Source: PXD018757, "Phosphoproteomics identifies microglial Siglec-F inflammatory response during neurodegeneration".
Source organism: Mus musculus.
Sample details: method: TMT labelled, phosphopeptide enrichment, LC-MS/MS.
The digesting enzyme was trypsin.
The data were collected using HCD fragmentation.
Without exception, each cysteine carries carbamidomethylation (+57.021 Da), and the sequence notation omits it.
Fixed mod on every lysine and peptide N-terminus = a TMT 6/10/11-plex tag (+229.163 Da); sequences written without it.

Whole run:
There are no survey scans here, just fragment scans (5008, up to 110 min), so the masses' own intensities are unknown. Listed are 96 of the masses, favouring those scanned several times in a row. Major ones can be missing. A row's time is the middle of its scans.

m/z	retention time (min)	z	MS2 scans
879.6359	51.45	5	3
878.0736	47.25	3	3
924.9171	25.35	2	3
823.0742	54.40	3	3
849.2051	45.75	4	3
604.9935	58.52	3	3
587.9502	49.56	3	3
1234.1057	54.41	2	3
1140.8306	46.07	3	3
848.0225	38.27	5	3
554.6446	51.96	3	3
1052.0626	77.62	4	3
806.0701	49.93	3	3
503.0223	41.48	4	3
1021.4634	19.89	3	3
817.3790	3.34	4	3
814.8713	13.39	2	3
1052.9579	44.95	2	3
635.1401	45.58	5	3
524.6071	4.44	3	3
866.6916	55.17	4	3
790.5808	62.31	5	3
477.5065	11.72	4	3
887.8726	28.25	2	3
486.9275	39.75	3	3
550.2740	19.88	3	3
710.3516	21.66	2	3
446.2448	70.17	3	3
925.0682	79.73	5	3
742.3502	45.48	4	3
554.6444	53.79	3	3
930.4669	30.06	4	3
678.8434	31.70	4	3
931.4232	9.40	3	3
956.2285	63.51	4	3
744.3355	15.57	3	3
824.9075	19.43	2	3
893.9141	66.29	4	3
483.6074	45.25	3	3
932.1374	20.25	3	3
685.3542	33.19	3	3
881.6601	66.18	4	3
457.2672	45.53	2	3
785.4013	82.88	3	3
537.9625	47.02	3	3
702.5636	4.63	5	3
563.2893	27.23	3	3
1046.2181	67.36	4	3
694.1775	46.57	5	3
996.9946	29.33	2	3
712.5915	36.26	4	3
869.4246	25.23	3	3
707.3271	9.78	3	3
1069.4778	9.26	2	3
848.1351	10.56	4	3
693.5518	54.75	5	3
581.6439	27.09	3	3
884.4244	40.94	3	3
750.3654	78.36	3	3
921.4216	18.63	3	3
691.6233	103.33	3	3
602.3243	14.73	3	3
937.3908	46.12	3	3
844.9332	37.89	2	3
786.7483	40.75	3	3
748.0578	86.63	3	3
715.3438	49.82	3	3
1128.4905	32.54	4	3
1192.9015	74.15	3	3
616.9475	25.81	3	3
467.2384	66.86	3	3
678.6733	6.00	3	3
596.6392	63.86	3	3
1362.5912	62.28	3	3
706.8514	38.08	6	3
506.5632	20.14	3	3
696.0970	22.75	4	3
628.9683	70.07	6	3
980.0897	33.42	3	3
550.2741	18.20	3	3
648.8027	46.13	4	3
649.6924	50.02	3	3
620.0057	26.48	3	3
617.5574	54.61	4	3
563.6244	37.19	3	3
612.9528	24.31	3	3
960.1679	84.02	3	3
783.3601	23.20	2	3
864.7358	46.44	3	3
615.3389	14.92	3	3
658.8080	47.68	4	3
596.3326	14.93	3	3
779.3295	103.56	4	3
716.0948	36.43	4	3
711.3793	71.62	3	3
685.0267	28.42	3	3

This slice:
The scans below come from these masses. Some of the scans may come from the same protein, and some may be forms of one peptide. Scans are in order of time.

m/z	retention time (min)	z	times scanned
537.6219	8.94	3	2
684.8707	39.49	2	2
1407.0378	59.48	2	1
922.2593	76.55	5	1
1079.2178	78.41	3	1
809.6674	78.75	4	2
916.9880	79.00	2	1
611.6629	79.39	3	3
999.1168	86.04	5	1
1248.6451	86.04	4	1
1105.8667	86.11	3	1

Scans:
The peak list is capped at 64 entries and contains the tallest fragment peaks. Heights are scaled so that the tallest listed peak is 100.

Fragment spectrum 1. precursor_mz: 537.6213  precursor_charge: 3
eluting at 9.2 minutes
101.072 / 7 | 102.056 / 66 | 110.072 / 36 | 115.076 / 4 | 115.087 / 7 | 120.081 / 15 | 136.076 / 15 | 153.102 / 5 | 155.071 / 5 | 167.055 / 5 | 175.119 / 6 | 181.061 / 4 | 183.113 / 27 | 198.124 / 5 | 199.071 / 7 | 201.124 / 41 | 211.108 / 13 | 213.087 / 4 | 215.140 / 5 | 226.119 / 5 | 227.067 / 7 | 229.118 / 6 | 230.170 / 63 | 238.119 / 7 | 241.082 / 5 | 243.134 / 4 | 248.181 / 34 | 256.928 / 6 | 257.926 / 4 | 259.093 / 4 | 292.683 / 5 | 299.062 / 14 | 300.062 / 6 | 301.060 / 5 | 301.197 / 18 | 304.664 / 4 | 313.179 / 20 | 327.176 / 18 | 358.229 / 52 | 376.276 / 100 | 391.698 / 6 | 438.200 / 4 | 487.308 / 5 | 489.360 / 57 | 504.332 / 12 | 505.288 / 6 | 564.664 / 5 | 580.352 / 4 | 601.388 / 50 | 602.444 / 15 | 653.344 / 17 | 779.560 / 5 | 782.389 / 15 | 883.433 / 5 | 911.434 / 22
Interpreted peaks: no ion series assigned
Best match: no peptide assigned

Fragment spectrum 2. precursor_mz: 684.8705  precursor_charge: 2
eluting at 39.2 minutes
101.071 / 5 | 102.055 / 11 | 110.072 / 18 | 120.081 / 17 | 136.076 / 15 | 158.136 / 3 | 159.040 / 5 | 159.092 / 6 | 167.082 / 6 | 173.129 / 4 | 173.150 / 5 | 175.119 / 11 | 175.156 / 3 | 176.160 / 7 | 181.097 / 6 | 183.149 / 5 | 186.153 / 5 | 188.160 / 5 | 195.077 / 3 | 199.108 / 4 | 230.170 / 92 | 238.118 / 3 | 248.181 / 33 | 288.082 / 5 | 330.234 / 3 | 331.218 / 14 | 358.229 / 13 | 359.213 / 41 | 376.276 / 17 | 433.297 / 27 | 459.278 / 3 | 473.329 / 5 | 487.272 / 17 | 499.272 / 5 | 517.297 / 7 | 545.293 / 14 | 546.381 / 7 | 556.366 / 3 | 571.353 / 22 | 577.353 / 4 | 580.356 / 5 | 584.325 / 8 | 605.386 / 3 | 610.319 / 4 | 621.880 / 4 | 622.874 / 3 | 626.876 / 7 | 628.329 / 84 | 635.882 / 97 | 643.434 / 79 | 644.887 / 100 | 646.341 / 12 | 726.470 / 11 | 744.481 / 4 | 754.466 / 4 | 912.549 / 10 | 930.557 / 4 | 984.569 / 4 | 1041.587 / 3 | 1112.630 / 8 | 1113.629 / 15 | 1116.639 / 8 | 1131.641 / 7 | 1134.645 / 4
Interpreted peaks:
  376.276 y1 +K
  433.297 y2 +G
  546.381 y3 +L
  643.434 y4 +P
  359.213 b1 +E
  545.293 b2 +W
  726.470 y5-H3PO4
  912.549 y6-H3PO4
  628.329 b3-H3PO4
  331.218 a1
  517.297 a2
  635.882 precursor-H3PO4++
  102.055 imm(E)
  159.092 imm(W)
  230.170 cleaved tag
Best match: EWT[Phospho]PLGK
Est. probability: 0.99
Not ruled out: -
Source protein: AP-3 complex subunit beta-1 (Ap3b1, Q9Z1T1)

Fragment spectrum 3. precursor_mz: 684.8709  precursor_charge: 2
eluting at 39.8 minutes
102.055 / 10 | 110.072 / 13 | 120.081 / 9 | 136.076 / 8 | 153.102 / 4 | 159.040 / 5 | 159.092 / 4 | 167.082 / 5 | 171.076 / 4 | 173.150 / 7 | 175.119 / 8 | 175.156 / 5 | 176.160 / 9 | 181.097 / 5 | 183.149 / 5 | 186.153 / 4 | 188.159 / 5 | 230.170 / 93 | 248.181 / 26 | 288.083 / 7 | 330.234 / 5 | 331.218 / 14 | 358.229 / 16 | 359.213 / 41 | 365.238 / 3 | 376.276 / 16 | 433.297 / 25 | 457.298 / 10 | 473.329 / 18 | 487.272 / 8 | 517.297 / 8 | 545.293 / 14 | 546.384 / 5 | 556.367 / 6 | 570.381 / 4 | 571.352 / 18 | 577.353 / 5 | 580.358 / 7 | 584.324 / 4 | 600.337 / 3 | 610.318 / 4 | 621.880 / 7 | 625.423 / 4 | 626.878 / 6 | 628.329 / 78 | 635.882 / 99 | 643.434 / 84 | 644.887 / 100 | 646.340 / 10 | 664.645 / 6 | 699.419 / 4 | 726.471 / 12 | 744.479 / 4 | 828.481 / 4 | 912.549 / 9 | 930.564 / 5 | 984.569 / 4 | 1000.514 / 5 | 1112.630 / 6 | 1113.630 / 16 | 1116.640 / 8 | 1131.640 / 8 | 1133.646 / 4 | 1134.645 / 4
Same precursor as scan 2. The peaks in common include that scan's b1, b2, y1, y2, y3 and y4.
Interpreted peaks:
  376.276 y1 +K
  433.297 y2 +G
  546.384 y3 +L
  643.434 y4 +P
  359.213 b1 +E
  545.293 b2 +W
  625.423 y4-H2O
  726.471 y5-H3PO4
  912.549 y6-H3PO4
  628.329 b3-H3PO4
  331.218 a1
  517.297 a2
  635.882 precursor-H3PO4++
  102.055 imm(E)
  159.092 imm(W)
  230.170 cleaved tag
Best match: EWT[Phospho]PLGK
Est. probability: 0.99
Not ruled out: -
Source protein: AP-3 complex subunit beta-1 (Ap3b1, Q9Z1T1)

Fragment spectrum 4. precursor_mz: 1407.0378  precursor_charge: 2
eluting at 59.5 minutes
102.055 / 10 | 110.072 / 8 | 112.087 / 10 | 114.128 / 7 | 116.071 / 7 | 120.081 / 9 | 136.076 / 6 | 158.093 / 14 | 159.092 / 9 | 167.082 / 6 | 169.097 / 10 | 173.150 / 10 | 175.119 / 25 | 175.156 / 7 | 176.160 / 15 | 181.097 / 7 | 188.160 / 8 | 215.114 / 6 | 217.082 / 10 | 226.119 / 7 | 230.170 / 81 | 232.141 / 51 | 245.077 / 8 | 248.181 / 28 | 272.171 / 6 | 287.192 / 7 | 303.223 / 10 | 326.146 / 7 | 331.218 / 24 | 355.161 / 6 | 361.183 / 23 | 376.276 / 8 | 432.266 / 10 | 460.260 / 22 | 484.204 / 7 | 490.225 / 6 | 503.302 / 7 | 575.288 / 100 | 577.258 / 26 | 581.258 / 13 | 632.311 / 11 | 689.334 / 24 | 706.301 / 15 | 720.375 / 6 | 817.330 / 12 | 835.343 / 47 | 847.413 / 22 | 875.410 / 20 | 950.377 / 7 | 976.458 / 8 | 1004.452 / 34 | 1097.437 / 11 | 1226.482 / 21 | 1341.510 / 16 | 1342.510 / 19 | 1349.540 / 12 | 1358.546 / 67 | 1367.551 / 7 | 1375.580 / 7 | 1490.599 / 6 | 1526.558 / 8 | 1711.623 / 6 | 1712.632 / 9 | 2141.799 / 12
Interpreted peaks:
  175.119 y1 +R
  232.141 y2 +G
  361.183 y3 +E
  490.225 y4 +E
  577.258 y5 +S
  706.301 y6 +E
  835.343 y7 +E
  950.377 y8 +D
  1097.437 y9 +F
  1226.482 y10 +E
  1341.510 y11 +D
  331.218 b1 +T
  460.260 b2 +E
  575.288 b3 +D
  632.311 b4 +G
  689.334 b5 +G
  875.410 b6 +W
  1004.452 b7 +E
  158.093 y1-NH3
  215.114 y2-NH3
  817.330 y7-H2O
  1711.623 y14-H3PO4
  303.223 a1
  432.266 a2
  847.413 a6
  976.458 a7
  217.082 internal ES
  245.077 internal ED
  102.055 imm(E)
  112.087 imm(R-NH3)
  120.081 imm(F)
  159.092 imm(W)
  230.170 cleaved tag
  1342.510 y11 M+1
  1712.632 y14-H3PO4 M+1
Best match: TEDGGWEWS[Phospho]DDEFDEESEEGR
Est. probability: 0.99
Not ruled out: -
Source protein: Serine/threonine-protein kinase OSR1 (Oxsr1, Q6P9R2)

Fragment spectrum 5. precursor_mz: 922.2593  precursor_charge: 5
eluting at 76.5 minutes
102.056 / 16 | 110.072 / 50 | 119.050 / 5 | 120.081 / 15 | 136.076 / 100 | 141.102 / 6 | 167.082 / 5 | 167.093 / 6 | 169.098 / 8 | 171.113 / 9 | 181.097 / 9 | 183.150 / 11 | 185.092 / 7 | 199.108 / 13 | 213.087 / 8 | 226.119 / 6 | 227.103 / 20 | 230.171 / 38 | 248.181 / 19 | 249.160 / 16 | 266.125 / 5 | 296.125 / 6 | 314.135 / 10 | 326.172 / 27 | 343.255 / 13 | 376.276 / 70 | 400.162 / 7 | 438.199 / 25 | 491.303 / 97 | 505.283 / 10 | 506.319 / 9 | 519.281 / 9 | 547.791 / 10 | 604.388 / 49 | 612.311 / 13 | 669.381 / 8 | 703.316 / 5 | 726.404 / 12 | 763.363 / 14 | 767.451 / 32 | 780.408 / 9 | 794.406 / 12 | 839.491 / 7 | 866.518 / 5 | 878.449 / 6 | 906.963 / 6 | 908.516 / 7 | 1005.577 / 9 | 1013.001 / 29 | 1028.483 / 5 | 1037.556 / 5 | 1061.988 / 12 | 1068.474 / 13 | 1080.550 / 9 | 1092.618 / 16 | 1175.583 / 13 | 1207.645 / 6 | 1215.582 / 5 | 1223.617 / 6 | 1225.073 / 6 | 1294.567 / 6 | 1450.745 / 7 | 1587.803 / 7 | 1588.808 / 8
Interpreted peaks:
  376.276 y1 +K
  491.303 y2 +D
  604.388 y3 +L
  767.451 y4 +Y
  866.518 y5 +V
  1092.618 y7 +PE
  1207.645 y8 +D
  1080.550 y17++
  343.255 b1 +L
  506.319 b2 +Y
  669.381 b3 +Y
  726.404 b4 +G
  839.491 b5 +L
  1061.988 b18++
  908.516 b6-H3PO4
  1037.556 b7-H3PO4
  1223.617 b9-H3PO4
  1450.745 b12-H3PO4
  1587.803 b13-H3PO4
  794.406 b13-H3PO4++
  878.449 b15-H3PO4++
  906.963 b16-H3PO4++
  1013.001 b18-H3PO4++
  1175.583 b21-H3PO4++
  141.102 internal PA-CO
  169.098 internal PA
  171.113 internal GL
  181.097 internal PT-H2O
  185.092 internal PD-CO
  199.108 internal PT
  213.087 internal PD
  226.119 internal PAG
  227.103 internal PE
  266.125 internal AGH
  296.125 internal DPT-H2O
  314.135 internal DPT
  326.172 internal DPL
  400.162 internal HFD
  438.199 internal PAGPD
  102.056 imm(E)
  110.072 imm(H)
  120.081 imm(F)
  136.076 imm(Y)
  230.171 cleaved tag
  1588.808 b13-H3PO4 M+1
Best match: LYYGLS[Phospho]EGEVAGHPAGPDPLDPTDLNGAHFDPEVYLDK
Est. probability: 0.90
Not ruled out: -
Source protein: Vacuolar protein sorting-associated protein 51 homolog (Vps51, Q3UVL4)

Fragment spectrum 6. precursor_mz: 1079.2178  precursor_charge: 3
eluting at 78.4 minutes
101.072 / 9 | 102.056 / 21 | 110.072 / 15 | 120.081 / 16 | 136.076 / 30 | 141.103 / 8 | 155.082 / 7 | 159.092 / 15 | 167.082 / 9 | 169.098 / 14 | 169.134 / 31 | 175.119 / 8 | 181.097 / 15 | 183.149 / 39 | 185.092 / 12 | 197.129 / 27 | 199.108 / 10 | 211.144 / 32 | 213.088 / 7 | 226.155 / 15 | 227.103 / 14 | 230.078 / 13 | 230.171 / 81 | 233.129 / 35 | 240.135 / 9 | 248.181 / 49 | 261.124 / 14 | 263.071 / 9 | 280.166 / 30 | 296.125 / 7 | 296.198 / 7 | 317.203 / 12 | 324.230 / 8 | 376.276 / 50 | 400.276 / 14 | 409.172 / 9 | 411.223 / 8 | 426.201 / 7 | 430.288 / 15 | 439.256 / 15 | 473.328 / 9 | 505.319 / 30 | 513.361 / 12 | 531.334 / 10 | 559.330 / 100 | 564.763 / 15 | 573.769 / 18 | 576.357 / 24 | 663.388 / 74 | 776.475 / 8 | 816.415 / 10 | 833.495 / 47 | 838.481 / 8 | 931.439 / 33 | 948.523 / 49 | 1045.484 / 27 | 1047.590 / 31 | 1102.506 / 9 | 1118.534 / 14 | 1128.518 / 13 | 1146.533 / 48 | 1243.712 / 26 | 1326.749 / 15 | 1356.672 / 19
Interpreted peaks:
  376.276 y1 +K
  505.319 y2 +E
  576.357 y3 +A
  663.388 y4 +S
  776.475 y5 +I
  833.495 y6 +G
  948.523 y7 +D
  1047.590 y8 +V
  1243.712 y10 +PV
  317.203 b1 +S
  430.288 b2 +L
  559.330 b3 +E
  816.415 b5 +PC
  931.439 b6 +D
  1045.484 b7 +N
  1146.533 b8 +T
  1356.672 b10 +PI
  280.166 y3-NH3++
  1326.749 y11-H3PO4
  1128.518 b8-H2O
  531.334 a3
  1118.534 a8
  169.134 internal PV-CO
  181.097 internal TP-H2O
  183.149 internal PI-CO
  197.129 internal PV
  199.108 internal TP
  211.144 internal PI
  227.103 internal EP
  230.078 internal DN
  296.198 internal PVV
  324.230 internal PII
  411.223 internal PVVD
  439.256 internal PIID
  102.056 imm(E)
  230.171 cleaved tag
Best match: SLEPCDNTPIIDNIT[Phospho]PVVDGISAEK
Est. probability: 0.99
Not ruled out: -
Source protein: Kinesin heavy chain isoform 5C (Kif5c, P28738)

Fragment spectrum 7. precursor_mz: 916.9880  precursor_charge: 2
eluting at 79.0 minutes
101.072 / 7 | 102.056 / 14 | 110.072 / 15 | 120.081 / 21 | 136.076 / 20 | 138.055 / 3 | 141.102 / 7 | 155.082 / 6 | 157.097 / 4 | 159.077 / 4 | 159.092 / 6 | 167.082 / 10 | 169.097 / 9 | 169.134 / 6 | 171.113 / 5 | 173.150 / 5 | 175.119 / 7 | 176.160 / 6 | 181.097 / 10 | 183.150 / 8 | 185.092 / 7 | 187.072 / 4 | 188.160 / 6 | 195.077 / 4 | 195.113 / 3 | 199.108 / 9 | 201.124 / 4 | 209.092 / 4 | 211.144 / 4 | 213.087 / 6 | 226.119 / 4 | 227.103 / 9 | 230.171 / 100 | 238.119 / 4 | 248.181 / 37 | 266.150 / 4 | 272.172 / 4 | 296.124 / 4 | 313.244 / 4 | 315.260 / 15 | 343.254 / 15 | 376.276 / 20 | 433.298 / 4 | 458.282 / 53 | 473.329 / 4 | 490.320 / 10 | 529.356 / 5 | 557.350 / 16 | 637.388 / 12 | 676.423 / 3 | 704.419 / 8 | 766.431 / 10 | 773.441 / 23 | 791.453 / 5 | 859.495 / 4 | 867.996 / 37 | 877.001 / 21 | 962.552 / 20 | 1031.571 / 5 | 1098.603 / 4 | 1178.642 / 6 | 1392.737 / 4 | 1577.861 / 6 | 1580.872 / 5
Interpreted peaks:
  376.276 y1 +K
  490.320 y2 +N
  637.388 y3 +F
  766.431 y4 +E
  962.552 y6 +PV
  343.254 b1 +I
  458.282 b2 +D
  557.350 b3 +V
  704.419 b4 +F
  1031.571 y7-H3PO4
  1178.642 y8-H3PO4
  1392.737 y10-H3PO4
  773.441 b5-H3PO4
  1098.603 b8-H3PO4
  315.260 a1
  529.356 a3
  676.423 a4
  867.996 precursor-H3PO4++
  102.056 imm(E)
  120.081 imm(F)
  230.171 cleaved tag
Best match: IDVFS[Phospho]PVEFNK
Est. probability: 0.99
Not ruled out: -
Source protein: Vacuolar protein sorting-associated protein 51 homolog (Vps51, Q3UVL4)

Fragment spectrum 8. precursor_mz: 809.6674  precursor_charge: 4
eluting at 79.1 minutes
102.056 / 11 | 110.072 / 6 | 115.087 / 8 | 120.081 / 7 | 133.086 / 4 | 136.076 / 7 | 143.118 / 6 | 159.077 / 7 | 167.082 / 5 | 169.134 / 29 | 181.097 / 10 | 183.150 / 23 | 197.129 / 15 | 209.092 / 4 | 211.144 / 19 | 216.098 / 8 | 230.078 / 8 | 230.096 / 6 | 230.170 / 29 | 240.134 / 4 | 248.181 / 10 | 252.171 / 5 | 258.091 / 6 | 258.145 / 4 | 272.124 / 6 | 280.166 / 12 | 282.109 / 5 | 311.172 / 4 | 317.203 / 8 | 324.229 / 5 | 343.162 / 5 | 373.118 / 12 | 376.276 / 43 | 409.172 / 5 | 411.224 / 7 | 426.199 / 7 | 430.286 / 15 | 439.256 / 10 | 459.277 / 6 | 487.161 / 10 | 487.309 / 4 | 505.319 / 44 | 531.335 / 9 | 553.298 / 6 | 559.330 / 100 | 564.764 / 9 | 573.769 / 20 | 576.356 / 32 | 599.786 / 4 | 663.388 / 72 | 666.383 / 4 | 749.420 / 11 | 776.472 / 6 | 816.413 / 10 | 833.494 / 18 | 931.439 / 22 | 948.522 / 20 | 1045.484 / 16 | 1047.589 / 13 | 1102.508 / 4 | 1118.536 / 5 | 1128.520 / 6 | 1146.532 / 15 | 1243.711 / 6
The same neutral mass as scan 6, at another charge. The peaks in common include scan 6's y2, y3, y4, y5, y6, y7, y8 and y10.
Interpreted peaks:
  376.276 y1 +K
  505.319 y2 +E
  576.356 y3 +A
  663.388 y4 +S
  776.472 y5 +I
  833.494 y6 +G
  948.522 y7 +D
  1047.589 y8 +V
  1243.711 y10 +PV
  317.203 b1 +S
  430.286 b2 +L
  559.330 b3 +E
  816.413 b5 +PC
  931.439 b6 +D
  1045.484 b7 +N
  1146.532 b8 +T
  487.309 y2-H2O
  280.166 y3-NH3++
  1128.520 b8-H2O
  531.335 a3
  1118.536 a8
  159.077 internal SA
  169.134 internal PV-CO
  183.150 internal PI-CO
  197.129 internal PV
  211.144 internal PI
  216.098 internal NT
  230.078 internal DN
  230.096 internal PC-CO
  240.134 internal GIS-H2O
  258.091 internal PC
  258.145 internal GIS
  272.124 internal VDG
  324.229 internal PII
  343.162 internal IDN
  373.118 internal PCD
  411.224 internal PVVD
  439.256 internal PIID
  487.161 internal PCDN
  553.298 internal PIIDN
  666.383 internal PIIDNI
  102.056 imm(E)
  230.170 cleaved tag
Best match: SLEPCDNTPIIDNIT[Phospho]PVVDGISAEK
Est. probability: 0.98
Not ruled out: -
Source protein: Kinesin heavy chain isoform 5C (Kif5c, P28738)

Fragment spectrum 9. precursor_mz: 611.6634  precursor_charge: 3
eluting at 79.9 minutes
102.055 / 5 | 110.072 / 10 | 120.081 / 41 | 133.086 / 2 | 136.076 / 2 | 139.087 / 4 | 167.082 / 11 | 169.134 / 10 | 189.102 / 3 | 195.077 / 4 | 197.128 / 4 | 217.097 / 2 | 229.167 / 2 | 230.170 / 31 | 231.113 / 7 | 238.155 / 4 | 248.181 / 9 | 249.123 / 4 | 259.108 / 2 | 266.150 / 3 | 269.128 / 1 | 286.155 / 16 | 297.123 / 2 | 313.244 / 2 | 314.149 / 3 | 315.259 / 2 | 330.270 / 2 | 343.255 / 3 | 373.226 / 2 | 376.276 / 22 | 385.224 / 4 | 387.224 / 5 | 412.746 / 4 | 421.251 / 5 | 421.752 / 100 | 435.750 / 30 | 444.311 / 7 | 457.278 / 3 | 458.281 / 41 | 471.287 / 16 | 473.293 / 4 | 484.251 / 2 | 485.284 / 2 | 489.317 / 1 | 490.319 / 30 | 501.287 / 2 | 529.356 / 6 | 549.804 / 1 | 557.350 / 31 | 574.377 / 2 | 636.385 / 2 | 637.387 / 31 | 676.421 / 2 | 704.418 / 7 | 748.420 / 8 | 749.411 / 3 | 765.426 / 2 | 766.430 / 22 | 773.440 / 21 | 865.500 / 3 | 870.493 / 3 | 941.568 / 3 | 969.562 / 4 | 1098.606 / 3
The same neutral mass as scan 7, at another charge. Recurring here: that scan's b1, b2, b3, b4, y1, y2, y3 and y4.
Interpreted peaks:
  376.276 y1 +K
  490.319 y2 +N
  637.387 y3 +F
  766.430 y4 +E
  865.500 y5 +V
  343.255 b1 +I
  458.281 b2 +D
  557.350 b3 +V
  704.418 b4 +F
  473.293 y2-NH3
  748.420 y4-H2O
  749.411 y4-NH3
  773.440 b5-H3PO4
  870.493 b6-H3PO4
  969.562 b7-H3PO4
  1098.606 b8-H3PO4
  315.259 a1
  529.356 a3
  676.421 a4
  169.134 internal PV-CO
  197.128 internal PV
  102.055 imm(E)
  120.081 imm(F)
  230.170 cleaved tag
Best match: IDVFS[Phospho]PVEFNK
Est. probability: 0.99
Not ruled out: -
Source protein: Vacuolar protein sorting-associated protein 51 homolog (Vps51, Q3UVL4)

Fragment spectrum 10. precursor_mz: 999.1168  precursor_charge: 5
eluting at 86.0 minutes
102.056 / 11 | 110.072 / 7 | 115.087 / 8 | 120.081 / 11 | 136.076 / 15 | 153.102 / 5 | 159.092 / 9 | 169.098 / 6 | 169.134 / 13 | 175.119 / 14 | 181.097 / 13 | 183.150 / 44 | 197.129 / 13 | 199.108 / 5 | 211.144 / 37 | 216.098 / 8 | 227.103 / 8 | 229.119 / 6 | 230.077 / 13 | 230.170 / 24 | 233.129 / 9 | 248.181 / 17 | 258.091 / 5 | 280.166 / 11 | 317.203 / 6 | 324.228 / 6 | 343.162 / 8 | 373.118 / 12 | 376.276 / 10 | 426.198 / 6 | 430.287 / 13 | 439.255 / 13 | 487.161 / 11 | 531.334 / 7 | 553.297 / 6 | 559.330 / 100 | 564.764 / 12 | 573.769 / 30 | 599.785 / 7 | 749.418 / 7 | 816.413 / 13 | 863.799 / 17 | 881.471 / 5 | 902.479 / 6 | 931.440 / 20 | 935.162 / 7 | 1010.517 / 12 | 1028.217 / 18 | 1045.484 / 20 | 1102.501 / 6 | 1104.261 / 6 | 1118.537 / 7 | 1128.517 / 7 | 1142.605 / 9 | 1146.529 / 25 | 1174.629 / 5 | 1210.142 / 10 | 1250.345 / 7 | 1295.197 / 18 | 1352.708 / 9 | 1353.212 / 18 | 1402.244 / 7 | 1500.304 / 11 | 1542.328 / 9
Compared with scan 8, this peptide measures about 1755.91 Da heavier. Recurring here: scan 8's b1, b2, b3, b5, b6, b7 and b8.
Interpreted peaks:
  175.119 y1 +R
  881.471 y7
  1010.517 y8 +E
  1210.142 y16++
  1295.197 y18++ +GI
  863.799 y18+++
  1352.708 y19++ +D
  1402.244 y20++ +V
  935.162 y20+++
  1500.304 y22++ +PV
  317.203 b1 +S
  430.287 b2 +L
  559.330 b3 +E
  816.413 b5 +PC
  931.440 b6 +D
  1045.484 b7 +N
  1146.529 b8 +T
  1128.517 b8-H2O
  531.334 a3
  1118.537 a8
  169.134 internal PV-CO
  181.097 internal TP-H2O
  183.150 internal PI-CO
  197.129 internal PV
  199.108 internal TP
  211.144 internal PI
  216.098 internal NT
  227.103 internal EP
  229.119 internal ID
  230.077 internal DN
  258.091 internal PC
  324.228 internal PII
  343.162 internal IDN
  373.118 internal PCD
  439.255 internal PIID
  487.161 internal PCDN
  553.297 internal PIIDN
  102.056 imm(E)
  136.076 imm(Y)
  230.170 cleaved tag
  1353.212 y19++ M+1
Best match: SLEPCDNTPIIDNIT[Phospho]PVVDGISAEKEKYDEEITSLYR
Est. probability: 0.85
Not ruled out: -
Source protein: Kinesin heavy chain isoform 5C (Kif5c, P28738)

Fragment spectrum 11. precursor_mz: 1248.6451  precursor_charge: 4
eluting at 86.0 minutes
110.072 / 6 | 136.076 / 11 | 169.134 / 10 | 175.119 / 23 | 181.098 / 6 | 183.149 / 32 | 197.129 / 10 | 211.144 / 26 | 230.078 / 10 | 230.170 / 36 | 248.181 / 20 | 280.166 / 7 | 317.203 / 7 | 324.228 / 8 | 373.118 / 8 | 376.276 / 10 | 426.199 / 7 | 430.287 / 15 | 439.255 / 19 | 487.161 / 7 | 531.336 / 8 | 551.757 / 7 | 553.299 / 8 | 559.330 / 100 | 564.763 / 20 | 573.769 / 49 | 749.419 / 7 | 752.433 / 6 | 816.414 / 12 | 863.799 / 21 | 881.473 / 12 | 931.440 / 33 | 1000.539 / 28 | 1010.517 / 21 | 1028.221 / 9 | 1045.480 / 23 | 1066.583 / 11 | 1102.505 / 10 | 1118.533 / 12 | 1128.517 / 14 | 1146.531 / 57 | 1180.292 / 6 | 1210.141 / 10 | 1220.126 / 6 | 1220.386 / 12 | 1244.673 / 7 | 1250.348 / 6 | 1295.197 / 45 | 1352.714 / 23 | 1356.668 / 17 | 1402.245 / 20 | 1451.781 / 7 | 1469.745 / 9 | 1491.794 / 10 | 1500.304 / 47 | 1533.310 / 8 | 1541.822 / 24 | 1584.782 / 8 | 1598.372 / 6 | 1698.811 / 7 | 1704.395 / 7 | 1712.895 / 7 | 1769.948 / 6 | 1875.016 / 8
The same neutral mass as scan 10, in a different charge state and at about the same time. Shared peaks include scan 10's y7, y8, y16++, y18++, y18+++, y19++, y20++ and y22++.
Interpreted peaks:
  175.119 y1 +R
  752.433 y6
  881.473 y7 +E
  1010.517 y8 +E
  1066.583 y13++
  1210.141 y16++ +SAE
  1295.197 y18++ +GI
  863.799 y18+++
  1352.714 y19++ +D
  1402.245 y20++ +V
  1451.781 y21++ +V
  1500.304 y22++ +P
  1000.539 y22+++
  317.203 b1 +S
  430.287 b2 +L
  559.330 b3 +E
  816.414 b5 +PC
  931.440 b6 +D
  1045.480 b7 +N
  1146.531 b8 +T
  1356.668 b10 +PI
  1469.745 b11 +I
  1584.782 b12 +D
  1698.811 b13 +N
  1491.794 y22-NH3++
  1541.822 y23-H3PO4++
  1598.372 y24-H3PO4++
  1712.895 y26-H3PO4++
  1128.517 b8-H2O
  531.336 a3
  1118.533 a8
  169.134 internal PV-CO
  183.149 internal PI-CO
  197.129 internal PV
  211.144 internal PI
  230.078 internal DN
  324.228 internal PII
  373.118 internal PCD
  439.255 internal PIID
  487.161 internal PCDN
  553.299 internal PIIDN
  136.076 imm(Y)
  230.170 cleaved tag
Best match: SLEPCDNTPIIDNIT[Phospho]PVVDGISAEKEKYDEEITSLYR
Est. probability: 0.99
Not ruled out: -
Source protein: Kinesin heavy chain isoform 5C (Kif5c, P28738)

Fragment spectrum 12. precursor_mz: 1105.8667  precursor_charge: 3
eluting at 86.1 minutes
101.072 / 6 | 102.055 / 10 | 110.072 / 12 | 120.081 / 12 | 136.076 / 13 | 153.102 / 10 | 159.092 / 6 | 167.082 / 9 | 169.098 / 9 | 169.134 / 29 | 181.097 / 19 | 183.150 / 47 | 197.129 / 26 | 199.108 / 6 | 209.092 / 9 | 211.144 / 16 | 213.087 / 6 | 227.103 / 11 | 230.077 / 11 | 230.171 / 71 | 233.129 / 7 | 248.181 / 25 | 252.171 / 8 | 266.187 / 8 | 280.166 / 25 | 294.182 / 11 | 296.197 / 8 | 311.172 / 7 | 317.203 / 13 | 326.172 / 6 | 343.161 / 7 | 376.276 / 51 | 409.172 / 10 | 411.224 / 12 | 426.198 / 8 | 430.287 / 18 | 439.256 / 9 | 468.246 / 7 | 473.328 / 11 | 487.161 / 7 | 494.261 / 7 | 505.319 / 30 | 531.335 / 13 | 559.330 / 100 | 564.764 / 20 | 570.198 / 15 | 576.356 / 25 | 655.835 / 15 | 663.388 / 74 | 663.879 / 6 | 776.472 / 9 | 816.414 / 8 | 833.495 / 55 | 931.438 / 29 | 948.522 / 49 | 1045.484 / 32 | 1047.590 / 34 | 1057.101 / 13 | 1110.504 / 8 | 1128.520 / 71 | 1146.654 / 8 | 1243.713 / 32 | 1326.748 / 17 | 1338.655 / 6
Against scan 8, the neutral mass is about 79.94 Da heavier. Shared peaks include scan 8's y2, y3, y4, y5, y6, y7, y8 and y10.
Interpreted peaks:
  376.276 y1 +K
  505.319 y2 +E
  576.356 y3 +A
  663.388 y4 +S
  776.472 y5 +I
  833.495 y6 +G
  948.522 y7 +D
  1047.590 y8 +V
  1146.654 y9 +V
  1243.713 y10 +P
  317.203 b1 +S
  430.287 b2 +L
  559.330 b3 +E
  816.414 b5 +PC
  931.438 b6 +D
  1045.484 b7 +N
  280.166 y3-NH3++
  1326.748 y11-H3PO4
  663.879 y11-H3PO4++
  1128.520 b8-H3PO4
  1338.655 b10-H3PO4
  531.335 a3
  169.134 internal PV-CO
  183.150 internal PI-CO
  197.129 internal PV
  199.108 internal EP-CO
  209.092 internal EP-H2O
  211.144 internal PI
  227.103 internal EP
  230.077 internal DN
  296.197 internal PVV
  343.161 internal IDN
  411.224 internal PVVD
  439.256 internal PIID
  468.246 internal PVVDG
  487.161 internal PCDN
  102.055 imm(E)
  230.171 cleaved tag
Best match: SLEPCDNT[Phospho]PIIDNIT[Phospho]PVVDGISAEK
Est. probability: 0.99
Not ruled out: -
Source protein: Kinesin heavy chain isoform 5C (Kif5c, P28738)

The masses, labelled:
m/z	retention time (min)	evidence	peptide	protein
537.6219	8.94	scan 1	unknown	-
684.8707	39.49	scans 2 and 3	EWT[Phospho]PLGK	Ap3b1
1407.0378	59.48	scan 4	TEDGGWEWS[Phospho]DDEFDEESEEGR	Oxsr1
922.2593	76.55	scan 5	LYYGLS[Phospho]EGEVAGHPAGPDPLDPTDLNGAHFDPEVYLDK	Vps51
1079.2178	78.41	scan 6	SLEPCDNTPIIDNIT[Phospho]PVVDGISAEK	Kif5c
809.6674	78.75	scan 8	SLEPCDNTPIIDNIT[Phospho]PVVDGISAEK	Kif5c
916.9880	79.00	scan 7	IDVFS[Phospho]PVEFNK	Vps51
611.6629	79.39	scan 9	IDVFS[Phospho]PVEFNK	Vps51
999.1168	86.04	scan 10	SLEPCDNTPIIDNIT[Phospho]PVVDGISAEKEKYDEEITSLYR	Kif5c
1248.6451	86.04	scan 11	SLEPCDNTPIIDNIT[Phospho]PVVDGISAEKEKYDEEITSLYR	Kif5c
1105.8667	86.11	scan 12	SLEPCDNT[Phospho]PIIDNIT[Phospho]PVVDGISAEK	Kif5c

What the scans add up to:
- Scans 5, 7 and 9: 2 peptides of Vacuolar protein sorting-associated protein 51 homolog (Vps51, Q3UVL4). These scans cover residues 39-76 and 686-696 of its 782 residues.
- Scans 6, 8, 10, 11 and 12: 2 peptides of Kinesin heavy chain isoform 5C (Kif5c, P28738). These scans cover residues 389-425 of its 956 residues.